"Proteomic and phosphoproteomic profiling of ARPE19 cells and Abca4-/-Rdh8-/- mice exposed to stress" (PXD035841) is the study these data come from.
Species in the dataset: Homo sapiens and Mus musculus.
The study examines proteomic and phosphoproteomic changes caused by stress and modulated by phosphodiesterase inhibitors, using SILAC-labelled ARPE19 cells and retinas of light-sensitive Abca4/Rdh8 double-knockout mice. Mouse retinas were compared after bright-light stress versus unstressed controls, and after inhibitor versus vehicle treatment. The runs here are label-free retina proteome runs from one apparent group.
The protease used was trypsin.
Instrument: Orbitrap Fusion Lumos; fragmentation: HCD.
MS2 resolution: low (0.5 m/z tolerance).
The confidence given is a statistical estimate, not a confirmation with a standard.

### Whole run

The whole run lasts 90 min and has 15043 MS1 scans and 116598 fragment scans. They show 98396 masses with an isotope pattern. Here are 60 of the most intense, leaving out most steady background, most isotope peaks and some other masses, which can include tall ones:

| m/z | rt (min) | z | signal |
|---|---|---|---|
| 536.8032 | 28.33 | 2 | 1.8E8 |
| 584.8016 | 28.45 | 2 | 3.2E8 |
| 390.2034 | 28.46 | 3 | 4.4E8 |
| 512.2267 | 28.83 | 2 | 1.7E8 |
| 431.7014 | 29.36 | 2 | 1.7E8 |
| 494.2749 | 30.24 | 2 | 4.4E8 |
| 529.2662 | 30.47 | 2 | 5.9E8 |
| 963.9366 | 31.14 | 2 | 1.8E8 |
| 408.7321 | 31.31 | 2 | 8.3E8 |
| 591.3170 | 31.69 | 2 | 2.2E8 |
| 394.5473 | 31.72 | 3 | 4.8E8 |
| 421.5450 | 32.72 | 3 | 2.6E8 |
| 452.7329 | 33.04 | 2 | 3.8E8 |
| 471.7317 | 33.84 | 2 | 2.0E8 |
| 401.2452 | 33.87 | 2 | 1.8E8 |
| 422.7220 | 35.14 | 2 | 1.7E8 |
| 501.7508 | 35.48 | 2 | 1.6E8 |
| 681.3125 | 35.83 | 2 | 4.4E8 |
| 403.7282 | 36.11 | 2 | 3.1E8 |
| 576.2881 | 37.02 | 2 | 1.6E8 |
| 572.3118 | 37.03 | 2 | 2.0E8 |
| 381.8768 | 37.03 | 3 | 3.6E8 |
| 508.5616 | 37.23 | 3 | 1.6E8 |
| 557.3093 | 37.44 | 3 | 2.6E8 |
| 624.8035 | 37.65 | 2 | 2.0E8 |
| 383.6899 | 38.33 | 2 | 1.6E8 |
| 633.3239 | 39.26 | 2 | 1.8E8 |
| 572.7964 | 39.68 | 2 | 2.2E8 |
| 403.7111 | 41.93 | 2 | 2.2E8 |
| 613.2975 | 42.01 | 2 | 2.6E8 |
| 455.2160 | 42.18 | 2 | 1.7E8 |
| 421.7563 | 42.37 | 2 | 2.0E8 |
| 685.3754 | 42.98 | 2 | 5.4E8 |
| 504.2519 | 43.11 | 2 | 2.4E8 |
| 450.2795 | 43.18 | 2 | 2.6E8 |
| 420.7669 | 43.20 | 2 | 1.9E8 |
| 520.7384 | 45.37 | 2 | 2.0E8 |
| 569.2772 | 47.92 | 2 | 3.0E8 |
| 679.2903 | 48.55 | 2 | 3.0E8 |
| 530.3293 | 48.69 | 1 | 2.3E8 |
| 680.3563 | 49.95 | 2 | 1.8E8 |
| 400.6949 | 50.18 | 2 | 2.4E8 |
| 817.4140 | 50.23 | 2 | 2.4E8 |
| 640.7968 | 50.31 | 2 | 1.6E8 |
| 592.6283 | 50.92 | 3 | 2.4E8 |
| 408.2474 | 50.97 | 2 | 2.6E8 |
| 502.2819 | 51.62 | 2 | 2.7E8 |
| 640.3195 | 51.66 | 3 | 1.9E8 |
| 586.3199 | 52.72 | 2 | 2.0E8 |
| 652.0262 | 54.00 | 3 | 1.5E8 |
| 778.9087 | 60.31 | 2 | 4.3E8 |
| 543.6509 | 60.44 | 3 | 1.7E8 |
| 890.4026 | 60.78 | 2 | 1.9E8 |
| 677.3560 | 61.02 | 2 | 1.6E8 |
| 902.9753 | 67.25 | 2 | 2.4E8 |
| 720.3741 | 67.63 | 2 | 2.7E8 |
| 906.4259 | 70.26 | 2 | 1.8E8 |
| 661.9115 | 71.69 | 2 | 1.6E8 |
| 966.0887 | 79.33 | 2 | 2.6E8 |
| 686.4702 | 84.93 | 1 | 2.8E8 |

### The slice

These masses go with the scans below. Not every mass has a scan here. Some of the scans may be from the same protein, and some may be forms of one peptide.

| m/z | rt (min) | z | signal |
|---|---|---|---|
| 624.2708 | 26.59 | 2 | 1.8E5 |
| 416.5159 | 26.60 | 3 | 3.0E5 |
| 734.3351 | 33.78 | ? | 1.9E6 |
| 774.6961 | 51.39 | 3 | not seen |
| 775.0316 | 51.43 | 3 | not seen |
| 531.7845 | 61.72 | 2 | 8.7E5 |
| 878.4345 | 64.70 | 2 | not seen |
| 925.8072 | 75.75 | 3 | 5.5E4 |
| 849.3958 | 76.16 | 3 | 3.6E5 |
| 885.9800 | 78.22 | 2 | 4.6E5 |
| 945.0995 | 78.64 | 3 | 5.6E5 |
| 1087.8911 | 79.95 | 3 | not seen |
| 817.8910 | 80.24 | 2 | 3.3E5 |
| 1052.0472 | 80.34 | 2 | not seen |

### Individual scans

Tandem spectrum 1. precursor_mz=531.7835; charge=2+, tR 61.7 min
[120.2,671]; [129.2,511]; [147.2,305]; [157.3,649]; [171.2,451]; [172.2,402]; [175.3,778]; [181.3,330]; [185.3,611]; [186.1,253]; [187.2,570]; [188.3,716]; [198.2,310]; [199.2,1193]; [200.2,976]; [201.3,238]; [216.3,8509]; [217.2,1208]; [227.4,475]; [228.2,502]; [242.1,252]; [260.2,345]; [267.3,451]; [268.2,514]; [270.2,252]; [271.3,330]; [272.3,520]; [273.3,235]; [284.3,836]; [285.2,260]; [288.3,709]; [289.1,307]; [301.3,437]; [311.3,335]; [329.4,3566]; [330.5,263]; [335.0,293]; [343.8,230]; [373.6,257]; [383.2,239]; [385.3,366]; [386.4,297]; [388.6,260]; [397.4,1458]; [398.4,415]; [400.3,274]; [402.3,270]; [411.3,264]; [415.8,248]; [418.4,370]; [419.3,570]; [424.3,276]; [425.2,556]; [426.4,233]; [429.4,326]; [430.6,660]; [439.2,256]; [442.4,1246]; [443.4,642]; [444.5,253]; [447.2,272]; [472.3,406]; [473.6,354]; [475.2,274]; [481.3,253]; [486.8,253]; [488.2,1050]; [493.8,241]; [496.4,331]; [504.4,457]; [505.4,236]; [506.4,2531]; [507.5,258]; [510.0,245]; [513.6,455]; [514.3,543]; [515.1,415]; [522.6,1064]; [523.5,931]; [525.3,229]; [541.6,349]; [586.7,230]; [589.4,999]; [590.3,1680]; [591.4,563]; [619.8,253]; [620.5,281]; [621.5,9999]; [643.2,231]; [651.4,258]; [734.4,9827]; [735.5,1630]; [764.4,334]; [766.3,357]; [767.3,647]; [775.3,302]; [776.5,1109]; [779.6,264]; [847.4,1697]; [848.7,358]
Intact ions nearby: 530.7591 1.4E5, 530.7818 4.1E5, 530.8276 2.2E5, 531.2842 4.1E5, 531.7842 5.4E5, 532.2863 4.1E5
Peak assignments: 175.3 = y1, 188.3 = a2, 198.2 = b2-18, 199.2 = b2-17, 216.3 = b2, 288.3 = y2, 301.3 = a3, 329.4 = b3, 419.3 = y3, 442.4 = b4, 506.4 = y4, 507.5 = y4 iso1, 621.5 = y5, 734.4 = y6, 735.5 = y6 iso1, 847.4 = y7
Top hit: TNIIDSMLR - 99%
Protein: Retinal guanylyl cyclase 1 (Gucy2e, P52785) (or a close relative)

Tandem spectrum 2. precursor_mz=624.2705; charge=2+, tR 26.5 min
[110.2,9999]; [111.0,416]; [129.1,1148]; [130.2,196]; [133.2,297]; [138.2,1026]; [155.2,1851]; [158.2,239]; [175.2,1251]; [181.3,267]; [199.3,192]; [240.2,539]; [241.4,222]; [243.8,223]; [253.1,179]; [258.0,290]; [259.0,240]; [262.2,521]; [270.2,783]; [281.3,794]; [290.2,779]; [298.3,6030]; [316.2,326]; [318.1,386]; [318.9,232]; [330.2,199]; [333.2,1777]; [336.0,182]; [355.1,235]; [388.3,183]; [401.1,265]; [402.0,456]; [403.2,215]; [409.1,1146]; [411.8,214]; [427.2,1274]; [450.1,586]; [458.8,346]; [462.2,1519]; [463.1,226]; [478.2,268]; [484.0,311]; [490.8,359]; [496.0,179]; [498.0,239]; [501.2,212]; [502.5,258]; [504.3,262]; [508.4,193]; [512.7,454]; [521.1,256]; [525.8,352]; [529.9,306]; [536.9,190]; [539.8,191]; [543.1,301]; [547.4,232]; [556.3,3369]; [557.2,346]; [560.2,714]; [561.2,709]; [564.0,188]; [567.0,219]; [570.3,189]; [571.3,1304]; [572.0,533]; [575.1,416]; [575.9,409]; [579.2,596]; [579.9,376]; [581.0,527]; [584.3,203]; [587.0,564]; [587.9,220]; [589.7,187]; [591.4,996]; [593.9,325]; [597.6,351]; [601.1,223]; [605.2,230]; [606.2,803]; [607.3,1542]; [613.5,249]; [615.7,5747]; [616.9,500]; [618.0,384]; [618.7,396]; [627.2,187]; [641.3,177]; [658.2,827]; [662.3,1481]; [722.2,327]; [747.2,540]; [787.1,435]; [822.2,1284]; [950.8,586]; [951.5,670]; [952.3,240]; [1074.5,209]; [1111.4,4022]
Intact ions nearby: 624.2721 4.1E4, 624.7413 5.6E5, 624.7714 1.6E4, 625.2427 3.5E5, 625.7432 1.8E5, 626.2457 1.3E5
Peak assignments: 175.2 = y1, 240.2 = b2-18, 355.1 = b3-17, 401.1 = y3, 501.2 = b4, 615.7 = parent-18(2+), 747.2 = y6
Top hit: KENEEGC[Carbamidomethyl]PER - 90%
Protein: 17S U2 SnRNP complex component HTATSF1 (Htatsf1, Q8BGC0)

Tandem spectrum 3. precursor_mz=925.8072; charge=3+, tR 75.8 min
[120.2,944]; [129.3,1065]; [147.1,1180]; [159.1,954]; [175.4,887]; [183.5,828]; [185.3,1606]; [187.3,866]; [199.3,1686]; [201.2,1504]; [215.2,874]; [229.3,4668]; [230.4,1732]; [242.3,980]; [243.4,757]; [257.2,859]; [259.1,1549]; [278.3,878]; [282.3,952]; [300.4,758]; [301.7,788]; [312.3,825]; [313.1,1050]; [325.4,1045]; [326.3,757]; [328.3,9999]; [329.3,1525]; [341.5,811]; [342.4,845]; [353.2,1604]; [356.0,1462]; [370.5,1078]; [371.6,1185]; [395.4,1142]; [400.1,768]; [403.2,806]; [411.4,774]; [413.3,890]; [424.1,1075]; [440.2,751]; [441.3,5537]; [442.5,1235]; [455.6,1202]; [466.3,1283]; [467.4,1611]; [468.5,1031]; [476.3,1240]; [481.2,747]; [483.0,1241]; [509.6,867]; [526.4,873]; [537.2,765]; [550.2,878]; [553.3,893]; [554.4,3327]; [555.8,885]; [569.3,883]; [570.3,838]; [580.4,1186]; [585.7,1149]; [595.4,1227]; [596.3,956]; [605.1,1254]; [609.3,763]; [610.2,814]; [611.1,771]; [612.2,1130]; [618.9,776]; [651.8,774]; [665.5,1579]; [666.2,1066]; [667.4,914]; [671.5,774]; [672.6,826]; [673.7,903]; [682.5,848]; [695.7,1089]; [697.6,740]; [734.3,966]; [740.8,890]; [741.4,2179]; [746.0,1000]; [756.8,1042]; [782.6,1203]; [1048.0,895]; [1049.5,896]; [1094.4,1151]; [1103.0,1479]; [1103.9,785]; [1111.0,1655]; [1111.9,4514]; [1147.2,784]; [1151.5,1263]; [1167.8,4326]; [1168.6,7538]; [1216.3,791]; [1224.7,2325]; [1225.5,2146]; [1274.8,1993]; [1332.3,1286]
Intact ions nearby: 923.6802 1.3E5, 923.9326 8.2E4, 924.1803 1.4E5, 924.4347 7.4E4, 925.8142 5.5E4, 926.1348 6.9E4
Peak assignments: 147.1 = y1, 201.2 = a2, 229.3 = b2, 278.3 = y2, 328.3 = b3, 413.3 = a4, 441.3 = b4, 442.5 = b4 iso1, 466.3 = y4, 554.4 = b5, 595.4 = y5, 666.2 = y6, 682.5 = b6, 1111.9 = y20(2+), 1151.5 = y10, 1167.8 = y21(2+), 1224.7 = y22(2+)
Top hit: IDVLLQQIEELGSEGKVEEAQ[Deamidated]GMMK - 80% / IDVLLQQIEELGSEGKVEEAQGMMK via the M+1 peak - 10%
The 1 Da shift has two readings: isotope or deamidation.
Protein: Luc7-like protein 3 (Luc7l3, Q5SUF2)

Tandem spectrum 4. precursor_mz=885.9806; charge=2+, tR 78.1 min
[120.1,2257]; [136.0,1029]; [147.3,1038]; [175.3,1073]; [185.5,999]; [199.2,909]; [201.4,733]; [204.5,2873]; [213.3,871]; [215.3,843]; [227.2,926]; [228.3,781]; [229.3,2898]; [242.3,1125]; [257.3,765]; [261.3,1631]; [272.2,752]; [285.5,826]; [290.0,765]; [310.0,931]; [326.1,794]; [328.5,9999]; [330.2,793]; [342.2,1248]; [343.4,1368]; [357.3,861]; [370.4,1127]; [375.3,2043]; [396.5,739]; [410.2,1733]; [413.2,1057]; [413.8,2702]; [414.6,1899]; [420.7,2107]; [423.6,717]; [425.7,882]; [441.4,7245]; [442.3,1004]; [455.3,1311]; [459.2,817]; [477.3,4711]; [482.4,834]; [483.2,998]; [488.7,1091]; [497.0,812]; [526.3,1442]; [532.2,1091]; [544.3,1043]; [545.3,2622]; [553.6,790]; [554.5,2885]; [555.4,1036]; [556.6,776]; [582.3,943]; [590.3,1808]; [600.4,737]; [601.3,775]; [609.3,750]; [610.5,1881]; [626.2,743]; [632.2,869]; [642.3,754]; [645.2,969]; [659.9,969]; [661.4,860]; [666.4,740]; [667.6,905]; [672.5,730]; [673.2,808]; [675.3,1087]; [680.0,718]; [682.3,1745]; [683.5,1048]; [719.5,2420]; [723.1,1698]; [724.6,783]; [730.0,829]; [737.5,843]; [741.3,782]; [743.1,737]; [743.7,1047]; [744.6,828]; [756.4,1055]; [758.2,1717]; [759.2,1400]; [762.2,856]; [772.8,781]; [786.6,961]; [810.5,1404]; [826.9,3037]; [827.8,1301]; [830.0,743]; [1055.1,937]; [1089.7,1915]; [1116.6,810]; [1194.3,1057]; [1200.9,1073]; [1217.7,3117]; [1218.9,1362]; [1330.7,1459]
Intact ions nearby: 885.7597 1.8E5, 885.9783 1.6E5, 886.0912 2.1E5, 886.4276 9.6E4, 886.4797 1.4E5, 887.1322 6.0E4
Peak assignments: 147.3 = y1, 201.4 = a2, 204.5 = y2, 229.3 = b2, 328.5 = b3, 423.6 = b4-18, 441.4 = b4, 442.3 = b4 iso1, 477.3 = y5, 554.5 = b5, 555.4 = b5 iso1, 590.3 = y6, 609.3 = y11(2+), 719.5 = y7, 810.5 = b7, 1089.7 = y10, 1217.7 = y11, 1218.9 = y11 iso1, 1330.7 = y12
Top hit: IDVLLQQIEELGSEGK - 99%
Protein: Luc7-like protein 3 (Luc7l3, Q5SUF2)

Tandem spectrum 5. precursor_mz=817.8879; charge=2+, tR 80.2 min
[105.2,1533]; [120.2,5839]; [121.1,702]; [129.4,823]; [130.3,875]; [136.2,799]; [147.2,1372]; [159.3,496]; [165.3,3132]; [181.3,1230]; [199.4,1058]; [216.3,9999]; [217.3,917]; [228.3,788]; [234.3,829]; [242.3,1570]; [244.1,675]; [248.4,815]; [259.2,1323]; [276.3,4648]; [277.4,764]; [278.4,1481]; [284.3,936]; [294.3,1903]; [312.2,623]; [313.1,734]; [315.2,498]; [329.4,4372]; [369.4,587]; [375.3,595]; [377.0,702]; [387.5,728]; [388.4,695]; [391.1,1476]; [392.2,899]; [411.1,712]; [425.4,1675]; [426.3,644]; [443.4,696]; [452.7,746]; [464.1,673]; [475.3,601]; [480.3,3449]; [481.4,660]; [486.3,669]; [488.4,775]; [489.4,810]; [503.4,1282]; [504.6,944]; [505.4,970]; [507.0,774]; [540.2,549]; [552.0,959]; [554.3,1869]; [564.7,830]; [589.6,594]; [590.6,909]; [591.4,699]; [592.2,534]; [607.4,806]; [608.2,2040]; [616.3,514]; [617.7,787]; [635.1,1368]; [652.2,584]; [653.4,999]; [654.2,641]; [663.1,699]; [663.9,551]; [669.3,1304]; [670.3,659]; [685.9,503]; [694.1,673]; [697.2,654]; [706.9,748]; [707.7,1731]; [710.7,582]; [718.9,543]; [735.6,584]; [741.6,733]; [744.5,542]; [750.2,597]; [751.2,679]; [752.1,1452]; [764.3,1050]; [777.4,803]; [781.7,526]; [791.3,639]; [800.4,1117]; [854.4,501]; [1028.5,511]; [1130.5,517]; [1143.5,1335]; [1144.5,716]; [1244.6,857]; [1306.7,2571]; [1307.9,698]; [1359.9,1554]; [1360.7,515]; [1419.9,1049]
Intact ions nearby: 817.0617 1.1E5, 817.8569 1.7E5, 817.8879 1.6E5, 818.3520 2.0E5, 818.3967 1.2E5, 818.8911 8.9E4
Peak assignments: 129.4 = y1-18, 147.2 = y1, 159.3 = immonium W, 248.4 = a2, 259.2 = b2-17, 276.3 = b2, 294.3 = y2, 391.1 = b3, 480.3 = y3, 481.4 = y3 iso1, 488.4 = b4-17, 505.4 = b4, 608.2 = y4, 652.2 = b5, 707.7 = y5, 744.5 = y11(2+), 764.3 = b6-17, 854.4 = y6, 1130.5 = y8, 1244.6 = y9, 1359.9 = y10, 1360.7 = y10 iso1
Top hit: FQDNFEFVQWFK - 99%
Protein: Microtubule-associated protein RP/EB family member 1 (Mapre1, Q61166)

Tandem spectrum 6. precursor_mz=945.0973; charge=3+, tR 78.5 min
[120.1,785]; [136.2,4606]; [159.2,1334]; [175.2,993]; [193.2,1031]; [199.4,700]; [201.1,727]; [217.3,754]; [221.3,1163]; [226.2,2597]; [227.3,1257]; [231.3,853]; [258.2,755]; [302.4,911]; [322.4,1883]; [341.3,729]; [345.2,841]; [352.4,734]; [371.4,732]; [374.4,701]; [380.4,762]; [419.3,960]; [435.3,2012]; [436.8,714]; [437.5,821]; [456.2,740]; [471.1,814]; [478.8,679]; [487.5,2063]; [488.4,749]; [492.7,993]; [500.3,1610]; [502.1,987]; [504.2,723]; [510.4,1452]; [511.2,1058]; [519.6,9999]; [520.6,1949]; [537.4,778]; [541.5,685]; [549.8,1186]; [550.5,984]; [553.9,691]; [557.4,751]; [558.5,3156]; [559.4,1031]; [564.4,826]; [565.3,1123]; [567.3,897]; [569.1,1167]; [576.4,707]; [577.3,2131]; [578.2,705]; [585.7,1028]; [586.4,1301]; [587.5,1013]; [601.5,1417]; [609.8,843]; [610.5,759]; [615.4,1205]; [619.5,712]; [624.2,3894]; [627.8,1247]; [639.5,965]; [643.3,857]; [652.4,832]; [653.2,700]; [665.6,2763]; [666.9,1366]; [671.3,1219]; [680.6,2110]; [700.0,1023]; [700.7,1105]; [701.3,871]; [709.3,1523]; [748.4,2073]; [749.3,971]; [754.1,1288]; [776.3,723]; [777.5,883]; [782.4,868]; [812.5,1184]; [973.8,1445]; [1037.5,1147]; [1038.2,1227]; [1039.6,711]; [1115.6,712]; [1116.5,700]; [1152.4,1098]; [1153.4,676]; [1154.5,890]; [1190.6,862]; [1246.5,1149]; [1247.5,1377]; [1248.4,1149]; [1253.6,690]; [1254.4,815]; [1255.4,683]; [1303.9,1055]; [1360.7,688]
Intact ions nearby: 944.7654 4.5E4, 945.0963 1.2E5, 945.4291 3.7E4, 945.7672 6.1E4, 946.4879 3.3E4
Peak assignments: 120.1 = immonium F, 136.2 = immonium Y, 159.2 = immonium W, 175.2 = y1, 201.1 = a2, 322.4 = y2, 435.3 = y3, 471.1 = y7(2+), 502.1 = b8(2+) or b4, 519.6 = y8(2+), 558.5 = b9(2+), 564.4 = y4, 624.2 = b10(2+), 639.5 = b5, 665.6 = y5, 709.3 = b12(2+) or y11(2+), 812.5 = y6, 1037.5 = y8, 1247.5 = b10, 1248.4 = b10 iso1, 1253.6 = y10
Top hit: LDWSHN[Deamidated]FTNMLGYTDPQFTELM[Oxidation]R - 75% / LDWSHNFTN[Deamidated]MLGYTDPQFTELM[Oxidation]R - 10% / LDWSHNFTNMLGYTDPQ[Deamidated]FTELM[Oxidation]R - 5%
These differ only in where the modification sits.
Protein: Citrate synthase, mitochondrial (Cs, Q9CZU6)

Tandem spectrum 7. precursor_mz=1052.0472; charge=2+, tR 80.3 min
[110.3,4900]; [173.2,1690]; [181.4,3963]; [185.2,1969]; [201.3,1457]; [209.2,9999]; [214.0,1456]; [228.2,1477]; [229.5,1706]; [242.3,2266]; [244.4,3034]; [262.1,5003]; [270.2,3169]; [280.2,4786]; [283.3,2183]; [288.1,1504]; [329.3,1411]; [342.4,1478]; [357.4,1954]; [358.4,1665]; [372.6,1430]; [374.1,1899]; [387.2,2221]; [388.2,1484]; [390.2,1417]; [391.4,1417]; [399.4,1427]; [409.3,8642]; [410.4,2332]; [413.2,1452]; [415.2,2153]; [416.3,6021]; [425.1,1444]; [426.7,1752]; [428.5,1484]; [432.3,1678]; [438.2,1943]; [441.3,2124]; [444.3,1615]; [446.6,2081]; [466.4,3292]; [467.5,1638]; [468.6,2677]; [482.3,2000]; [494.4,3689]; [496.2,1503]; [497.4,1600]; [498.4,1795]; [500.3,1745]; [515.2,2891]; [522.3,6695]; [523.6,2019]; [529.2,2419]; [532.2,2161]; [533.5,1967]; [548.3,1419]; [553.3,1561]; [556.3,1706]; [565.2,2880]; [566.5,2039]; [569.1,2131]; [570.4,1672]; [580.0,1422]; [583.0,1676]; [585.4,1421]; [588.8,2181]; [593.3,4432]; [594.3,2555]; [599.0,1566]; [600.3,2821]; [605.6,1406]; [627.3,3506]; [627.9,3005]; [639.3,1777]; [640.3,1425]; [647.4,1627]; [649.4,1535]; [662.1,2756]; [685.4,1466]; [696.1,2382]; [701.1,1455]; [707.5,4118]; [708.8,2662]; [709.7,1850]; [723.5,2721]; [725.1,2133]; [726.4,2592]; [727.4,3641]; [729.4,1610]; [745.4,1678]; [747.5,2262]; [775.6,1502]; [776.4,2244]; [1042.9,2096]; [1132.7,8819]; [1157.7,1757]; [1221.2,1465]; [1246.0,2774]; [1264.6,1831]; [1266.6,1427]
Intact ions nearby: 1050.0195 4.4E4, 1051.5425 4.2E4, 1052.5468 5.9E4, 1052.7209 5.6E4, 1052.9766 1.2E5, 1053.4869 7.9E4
Peak assignments: 209.2 = b2, 280.2 = b3, 391.4 = b4-18 or y3-18, 409.3 = y3, 410.4 = y3 iso1, 466.4 = y4, 494.4 = a5, 522.3 = b5, 593.3 = b6, 707.5 = b7, 723.5 = y7, 1042.9 = parent-18(2+), 1264.6 = y12
Top hit: HAAEIANMSLDILSAVGSFR via the M+1 peak - 80% / SSLQVTELLPMEIESGLEK - 10%
The fragments do not clearly separate these candidates.
Protein: Retinal guanylyl cyclase 1 (Gucy2e, P52785), if the peptide is right

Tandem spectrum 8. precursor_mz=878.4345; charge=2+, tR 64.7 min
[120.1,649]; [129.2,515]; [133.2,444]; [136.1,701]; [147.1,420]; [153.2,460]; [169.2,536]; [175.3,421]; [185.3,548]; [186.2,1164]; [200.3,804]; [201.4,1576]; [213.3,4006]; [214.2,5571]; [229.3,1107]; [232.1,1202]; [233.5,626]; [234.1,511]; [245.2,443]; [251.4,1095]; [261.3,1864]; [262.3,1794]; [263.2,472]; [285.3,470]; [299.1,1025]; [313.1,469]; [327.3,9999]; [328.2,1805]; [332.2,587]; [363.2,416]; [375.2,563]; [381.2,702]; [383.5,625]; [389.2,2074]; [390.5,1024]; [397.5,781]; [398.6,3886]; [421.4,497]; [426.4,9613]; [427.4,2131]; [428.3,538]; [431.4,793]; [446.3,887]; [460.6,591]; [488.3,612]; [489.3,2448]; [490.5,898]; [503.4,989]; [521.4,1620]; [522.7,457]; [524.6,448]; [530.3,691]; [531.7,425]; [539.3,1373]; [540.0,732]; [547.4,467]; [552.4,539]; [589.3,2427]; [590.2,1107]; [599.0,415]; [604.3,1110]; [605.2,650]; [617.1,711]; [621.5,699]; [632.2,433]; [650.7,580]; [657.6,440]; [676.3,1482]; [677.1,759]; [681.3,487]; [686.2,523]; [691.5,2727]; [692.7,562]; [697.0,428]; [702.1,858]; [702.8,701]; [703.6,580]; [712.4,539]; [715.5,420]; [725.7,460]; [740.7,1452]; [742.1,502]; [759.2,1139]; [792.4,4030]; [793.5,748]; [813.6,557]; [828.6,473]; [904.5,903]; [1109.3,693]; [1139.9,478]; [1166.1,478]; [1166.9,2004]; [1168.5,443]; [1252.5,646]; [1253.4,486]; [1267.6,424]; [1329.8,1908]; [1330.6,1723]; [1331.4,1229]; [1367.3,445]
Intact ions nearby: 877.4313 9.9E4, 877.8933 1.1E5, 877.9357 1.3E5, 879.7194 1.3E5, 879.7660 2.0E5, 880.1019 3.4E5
Peak assignments: 136.1 = immonium Y, 175.3 = y1, 186.2 = a2, 214.2 = b2, 245.2 = y2-17, 262.3 = y2, 328.2 = b3, 375.2 = y3, 446.3 = y8(2+), 489.3 = y4, 490.5 = y4 iso1, 604.3 = y5, 691.5 = y6, 792.4 = y7, 793.5 = y7 iso1, 1267.6 = b12, 1329.8 = y12, 1330.6 = y12 iso1
Top hit: [Carbamyl]-AVNVYSTSVTSDNLSR - 90%
Protein: Microtubule-associated protein RP/EB family member 1 (Mapre1, Q61166)

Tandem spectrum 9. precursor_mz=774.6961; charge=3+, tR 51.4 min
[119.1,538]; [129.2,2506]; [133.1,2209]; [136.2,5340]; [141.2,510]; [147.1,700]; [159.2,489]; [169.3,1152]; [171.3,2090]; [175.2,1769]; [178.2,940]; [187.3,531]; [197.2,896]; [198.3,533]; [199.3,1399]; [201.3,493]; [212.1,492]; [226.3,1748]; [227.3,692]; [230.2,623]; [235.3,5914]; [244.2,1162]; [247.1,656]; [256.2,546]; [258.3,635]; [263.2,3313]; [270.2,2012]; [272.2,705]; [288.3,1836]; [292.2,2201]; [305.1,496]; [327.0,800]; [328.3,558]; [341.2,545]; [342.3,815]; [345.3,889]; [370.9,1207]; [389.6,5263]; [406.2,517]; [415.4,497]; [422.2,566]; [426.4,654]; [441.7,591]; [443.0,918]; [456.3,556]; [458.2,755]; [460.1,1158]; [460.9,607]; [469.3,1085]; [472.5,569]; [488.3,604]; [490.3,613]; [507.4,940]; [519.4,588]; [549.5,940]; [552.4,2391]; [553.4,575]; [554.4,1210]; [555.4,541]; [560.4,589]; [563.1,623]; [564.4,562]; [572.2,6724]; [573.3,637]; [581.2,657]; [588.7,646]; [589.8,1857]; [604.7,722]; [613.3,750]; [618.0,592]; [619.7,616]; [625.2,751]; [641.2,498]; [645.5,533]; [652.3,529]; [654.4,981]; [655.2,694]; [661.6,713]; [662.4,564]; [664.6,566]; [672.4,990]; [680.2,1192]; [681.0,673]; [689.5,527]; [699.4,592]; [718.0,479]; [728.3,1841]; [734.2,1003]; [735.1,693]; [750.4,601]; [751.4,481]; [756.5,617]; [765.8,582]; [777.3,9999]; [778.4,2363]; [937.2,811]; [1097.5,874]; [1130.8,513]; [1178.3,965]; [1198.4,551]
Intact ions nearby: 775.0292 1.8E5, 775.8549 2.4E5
Peak assignments: 136.2 = immonium Y, 175.2 = y1, 235.3 = a2, 263.2 = b2, 270.2 = y2-18, 288.3 = y2, 389.6 = y6(2+) or y3, 426.4 = b3, 469.3 = y7(2+), 549.5 = y8(2+), 552.4 = y4, 553.4 = y4 iso1, 554.4 = b4, 555.4 = b4 iso1, 750.4 = b6, 777.3 = y6, 778.4 = y6 iso1, 1097.5 = y8
Top hit: YVYKPVMDQTC[Carbamidomethyl]C[Carbamidomethyl]PQYTIR - 99%
Protein: Arginyl-tRNA--protein transferase 1 (Ate1, Q9Z2A5)

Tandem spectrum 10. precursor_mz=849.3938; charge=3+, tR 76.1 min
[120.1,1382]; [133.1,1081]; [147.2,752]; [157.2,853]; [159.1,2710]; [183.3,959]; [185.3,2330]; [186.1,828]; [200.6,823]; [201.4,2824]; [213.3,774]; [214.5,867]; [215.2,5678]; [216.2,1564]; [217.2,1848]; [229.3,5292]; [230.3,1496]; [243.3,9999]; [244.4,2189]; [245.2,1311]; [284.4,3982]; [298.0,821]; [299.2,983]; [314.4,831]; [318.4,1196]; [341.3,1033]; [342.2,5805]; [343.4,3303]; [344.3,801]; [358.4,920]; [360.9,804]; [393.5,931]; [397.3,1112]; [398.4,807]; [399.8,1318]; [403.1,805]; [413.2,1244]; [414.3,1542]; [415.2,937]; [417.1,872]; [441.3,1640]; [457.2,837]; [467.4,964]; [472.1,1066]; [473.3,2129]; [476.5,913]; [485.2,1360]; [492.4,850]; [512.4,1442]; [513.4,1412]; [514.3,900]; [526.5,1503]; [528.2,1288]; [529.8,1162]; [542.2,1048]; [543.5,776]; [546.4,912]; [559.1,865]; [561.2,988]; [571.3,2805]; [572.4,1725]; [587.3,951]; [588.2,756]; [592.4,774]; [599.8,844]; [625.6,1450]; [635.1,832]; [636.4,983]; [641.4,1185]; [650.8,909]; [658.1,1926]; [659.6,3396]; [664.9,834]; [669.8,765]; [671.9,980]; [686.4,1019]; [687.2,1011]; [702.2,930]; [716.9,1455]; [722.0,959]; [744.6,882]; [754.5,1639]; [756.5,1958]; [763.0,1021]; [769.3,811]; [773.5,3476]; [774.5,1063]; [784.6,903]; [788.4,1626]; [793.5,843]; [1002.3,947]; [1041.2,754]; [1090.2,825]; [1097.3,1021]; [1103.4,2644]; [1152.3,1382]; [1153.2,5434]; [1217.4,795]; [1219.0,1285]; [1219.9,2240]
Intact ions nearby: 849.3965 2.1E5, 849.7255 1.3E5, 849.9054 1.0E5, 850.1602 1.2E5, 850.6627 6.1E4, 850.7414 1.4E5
Peak assignments: 147.2 = y1, 159.1 = immonium W, 215.2 = a2, 243.3 = b2, 284.4 = y2, 314.4 = a3, 342.2 = b3, 397.3 = y3, 543.5 = y13-18(3+), 592.4 = y14(3+), 641.4 = b6-18 or y5-17, 659.6 = b6, 716.9 = y11(2+), 754.5 = b7-18, 756.5 = y6-17, 773.5 = y6, 774.5 = y6 iso1, 788.4 = b13(2+), 1002.3 = y16(2+), 1103.4 = y18(2+), 1217.4 = y20(2+)
Top hit: LEVSDDLENVC[Carbamidomethyl]N[Deamidated]WVVDTC[Carbamidomethyl]LHK - 55% / LEVSDDLEN[Deamidated]VC[Carbamidomethyl]NWVVDTC[Carbamidomethyl]LHK - 20% / LEVSDDLENVC[Carbamidomethyl]NWVVDTC[Carbamidomethyl]LHK via the M+1 peak - 15%
Protein: Protein phosphatase 1B (Ppm1b, P36993)

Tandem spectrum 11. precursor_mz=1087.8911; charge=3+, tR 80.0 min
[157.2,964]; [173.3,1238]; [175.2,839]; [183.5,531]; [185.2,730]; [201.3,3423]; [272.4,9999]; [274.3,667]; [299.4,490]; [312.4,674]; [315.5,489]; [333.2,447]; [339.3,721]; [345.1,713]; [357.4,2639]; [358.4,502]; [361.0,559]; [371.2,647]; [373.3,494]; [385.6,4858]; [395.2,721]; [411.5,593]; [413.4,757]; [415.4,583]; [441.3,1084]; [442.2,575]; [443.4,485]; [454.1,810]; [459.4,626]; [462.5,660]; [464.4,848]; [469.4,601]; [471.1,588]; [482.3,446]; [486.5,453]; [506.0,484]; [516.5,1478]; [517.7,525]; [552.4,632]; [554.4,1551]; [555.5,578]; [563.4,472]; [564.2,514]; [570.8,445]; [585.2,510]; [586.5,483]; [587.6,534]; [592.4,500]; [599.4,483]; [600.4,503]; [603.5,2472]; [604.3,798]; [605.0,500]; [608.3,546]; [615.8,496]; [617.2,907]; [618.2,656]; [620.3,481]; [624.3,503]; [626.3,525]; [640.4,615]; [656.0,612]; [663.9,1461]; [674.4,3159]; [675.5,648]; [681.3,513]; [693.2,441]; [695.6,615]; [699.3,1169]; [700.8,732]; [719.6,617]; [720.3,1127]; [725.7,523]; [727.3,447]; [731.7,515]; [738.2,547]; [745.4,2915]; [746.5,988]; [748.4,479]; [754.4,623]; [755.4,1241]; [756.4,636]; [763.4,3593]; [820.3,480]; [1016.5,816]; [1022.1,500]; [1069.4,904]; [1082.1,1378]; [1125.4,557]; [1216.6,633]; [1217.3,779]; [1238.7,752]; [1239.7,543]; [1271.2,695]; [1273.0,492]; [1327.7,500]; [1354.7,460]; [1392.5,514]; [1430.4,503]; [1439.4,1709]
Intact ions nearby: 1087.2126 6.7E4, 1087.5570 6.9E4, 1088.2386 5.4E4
Peak assignments: 157.2 = y1-18, 173.3 = a2 or y3(2+), 175.2 = y1, 201.3 = b2, 272.4 = b3, 274.3 = y2, 357.4 = a4, 385.6 = b4, 441.3 = y4-18, 459.4 = y4, 464.4 = b5-18, 482.3 = b5, 516.5 = y5, 586.5 = y6-17, 603.5 = y6, 604.3 = y6 iso1, 674.4 = y7, 675.5 = y7 iso1, 720.3 = b14(2+), 745.4 = y8, 746.5 = y8 iso1, 755.4 = b8, 756.4 = b8 iso1, 763.4 = y15(2+), 1082.1 = parent-18(3+), 1439.4 = y28(2+)
Top hit: TVAIPSGESQINQIALN[Deamidated]PTGTFLYAASGNAVR - 40% / TVAIPSGESQIN[Deamidated]QIALNPTGTFLYAASGNAVR - 20% / TVAIPSGESQINQ[Deamidated]IALNPTGTFLYAASGNAVR - 15% / TVAIPSGESQ[Deamidated]INQIALNPTGTFLYAASGNAVR - 10%
These differ only in where the modification sits.
Protein: Kinesin-like protein KIF21A (Kif21a, Q9QXL2)

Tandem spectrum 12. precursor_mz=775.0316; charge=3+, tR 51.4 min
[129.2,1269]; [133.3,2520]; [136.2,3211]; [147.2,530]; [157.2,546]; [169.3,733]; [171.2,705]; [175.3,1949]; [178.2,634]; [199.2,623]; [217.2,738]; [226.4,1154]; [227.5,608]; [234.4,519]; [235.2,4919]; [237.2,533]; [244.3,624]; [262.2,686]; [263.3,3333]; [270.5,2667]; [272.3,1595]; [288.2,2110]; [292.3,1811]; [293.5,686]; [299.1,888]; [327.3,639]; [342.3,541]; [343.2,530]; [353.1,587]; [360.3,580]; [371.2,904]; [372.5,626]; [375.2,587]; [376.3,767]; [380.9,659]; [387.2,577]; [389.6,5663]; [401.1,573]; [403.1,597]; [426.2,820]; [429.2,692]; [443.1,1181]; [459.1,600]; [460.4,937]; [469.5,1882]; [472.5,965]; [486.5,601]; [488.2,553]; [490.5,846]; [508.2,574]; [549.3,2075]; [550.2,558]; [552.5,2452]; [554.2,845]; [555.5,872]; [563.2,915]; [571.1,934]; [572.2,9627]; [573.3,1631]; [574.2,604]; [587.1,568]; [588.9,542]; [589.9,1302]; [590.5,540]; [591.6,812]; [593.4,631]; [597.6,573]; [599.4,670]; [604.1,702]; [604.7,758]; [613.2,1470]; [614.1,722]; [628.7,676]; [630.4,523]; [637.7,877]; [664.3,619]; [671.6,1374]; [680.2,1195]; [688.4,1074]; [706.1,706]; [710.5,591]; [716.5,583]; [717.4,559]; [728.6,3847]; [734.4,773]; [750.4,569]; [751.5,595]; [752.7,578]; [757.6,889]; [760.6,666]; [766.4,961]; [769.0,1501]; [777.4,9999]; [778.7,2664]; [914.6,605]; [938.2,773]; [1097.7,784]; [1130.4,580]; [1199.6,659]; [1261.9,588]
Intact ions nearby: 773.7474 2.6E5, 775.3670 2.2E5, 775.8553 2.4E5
Peak assignments: 136.2 = immonium Y, 175.3 = y1, 235.2 = a2, 263.3 = b2, 288.2 = y2, 389.6 = y3 or y6(2+), 426.2 = b3, 469.5 = y7(2+), 549.3 = y8(2+), 552.5 = y4, 554.2 = b4 or b9-18(2+), 563.2 = b9(2+), 613.2 = b10(2+), 750.4 = b6, 769.0 = parent-18(3+), 777.4 = y6, 1097.7 = y8
Top hit: YVYKPVMDQTC[Carbamidomethyl]C[Carbamidomethyl]PQYTIR via the M+1 peak - 90%
Protein: Arginyl-tRNA--protein transferase 1 (Ate1, Q9Z2A5)

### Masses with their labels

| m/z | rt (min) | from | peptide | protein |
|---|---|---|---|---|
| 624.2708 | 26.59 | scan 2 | KENEEGC[Carbamidomethyl]PER | Htatsf1 |
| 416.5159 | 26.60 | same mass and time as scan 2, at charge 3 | KENEEGC[Carbamidomethyl]PER | Htatsf1 |
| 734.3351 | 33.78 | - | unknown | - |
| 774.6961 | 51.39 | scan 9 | YVYKPVMDQTC[Carbamidomethyl]C[Carbamidomethyl]PQYTIR | Ate1 |
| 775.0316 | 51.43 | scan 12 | YVYKPVMDQTC[Carbamidomethyl]C[Carbamidomethyl]PQYTIR via the M+1 peak | Ate1 |
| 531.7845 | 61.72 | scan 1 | TNIIDSMLR | Gucy2e (or a close relative) |
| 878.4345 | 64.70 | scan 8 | [Carbamyl]-AVNVYSTSVTSDNLSR | Mapre1 |
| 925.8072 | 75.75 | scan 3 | IDVLLQQIEELGSEGKVEEAQ[Deamidated]GMMK (uncertain) | Luc7l3 |
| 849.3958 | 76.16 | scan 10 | LEVSDDLENVC[Carbamidomethyl]N[Deamidated]WVVDTC[Carbamidomethyl]LHK (modification uncertain) | Ppm1b |
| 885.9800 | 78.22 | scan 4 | IDVLLQQIEELGSEGK | Luc7l3 |
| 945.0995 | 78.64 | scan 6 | LDWSHN[Deamidated]FTNMLGYTDPQFTELM[Oxidation]R (site uncertain) | Cs |
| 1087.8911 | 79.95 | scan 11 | TVAIPSGESQINQIALN[Deamidated]PTGTFLYAASGNAVR (site uncertain) | Kif21a |
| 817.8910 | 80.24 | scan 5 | FQDNFEFVQWFK | Mapre1 |
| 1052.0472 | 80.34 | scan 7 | HAAEIANMSLDILSAVGSFR via the M+1 peak (uncertain) | Gucy2e, if the peptide is right |

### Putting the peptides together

- Scans 3 and 4: 2 peptides of Luc7-like protein 3 (Luc7l3, Q5SUF2). These scans cover residues 136-160 of its 432 residues.
- Scans 5 and 8: 2 peptides of Microtubule-associated protein RP/EB family member 1 (Mapre1, Q61166). These scans cover residues 2-17 and 101-112 of its 268 residues.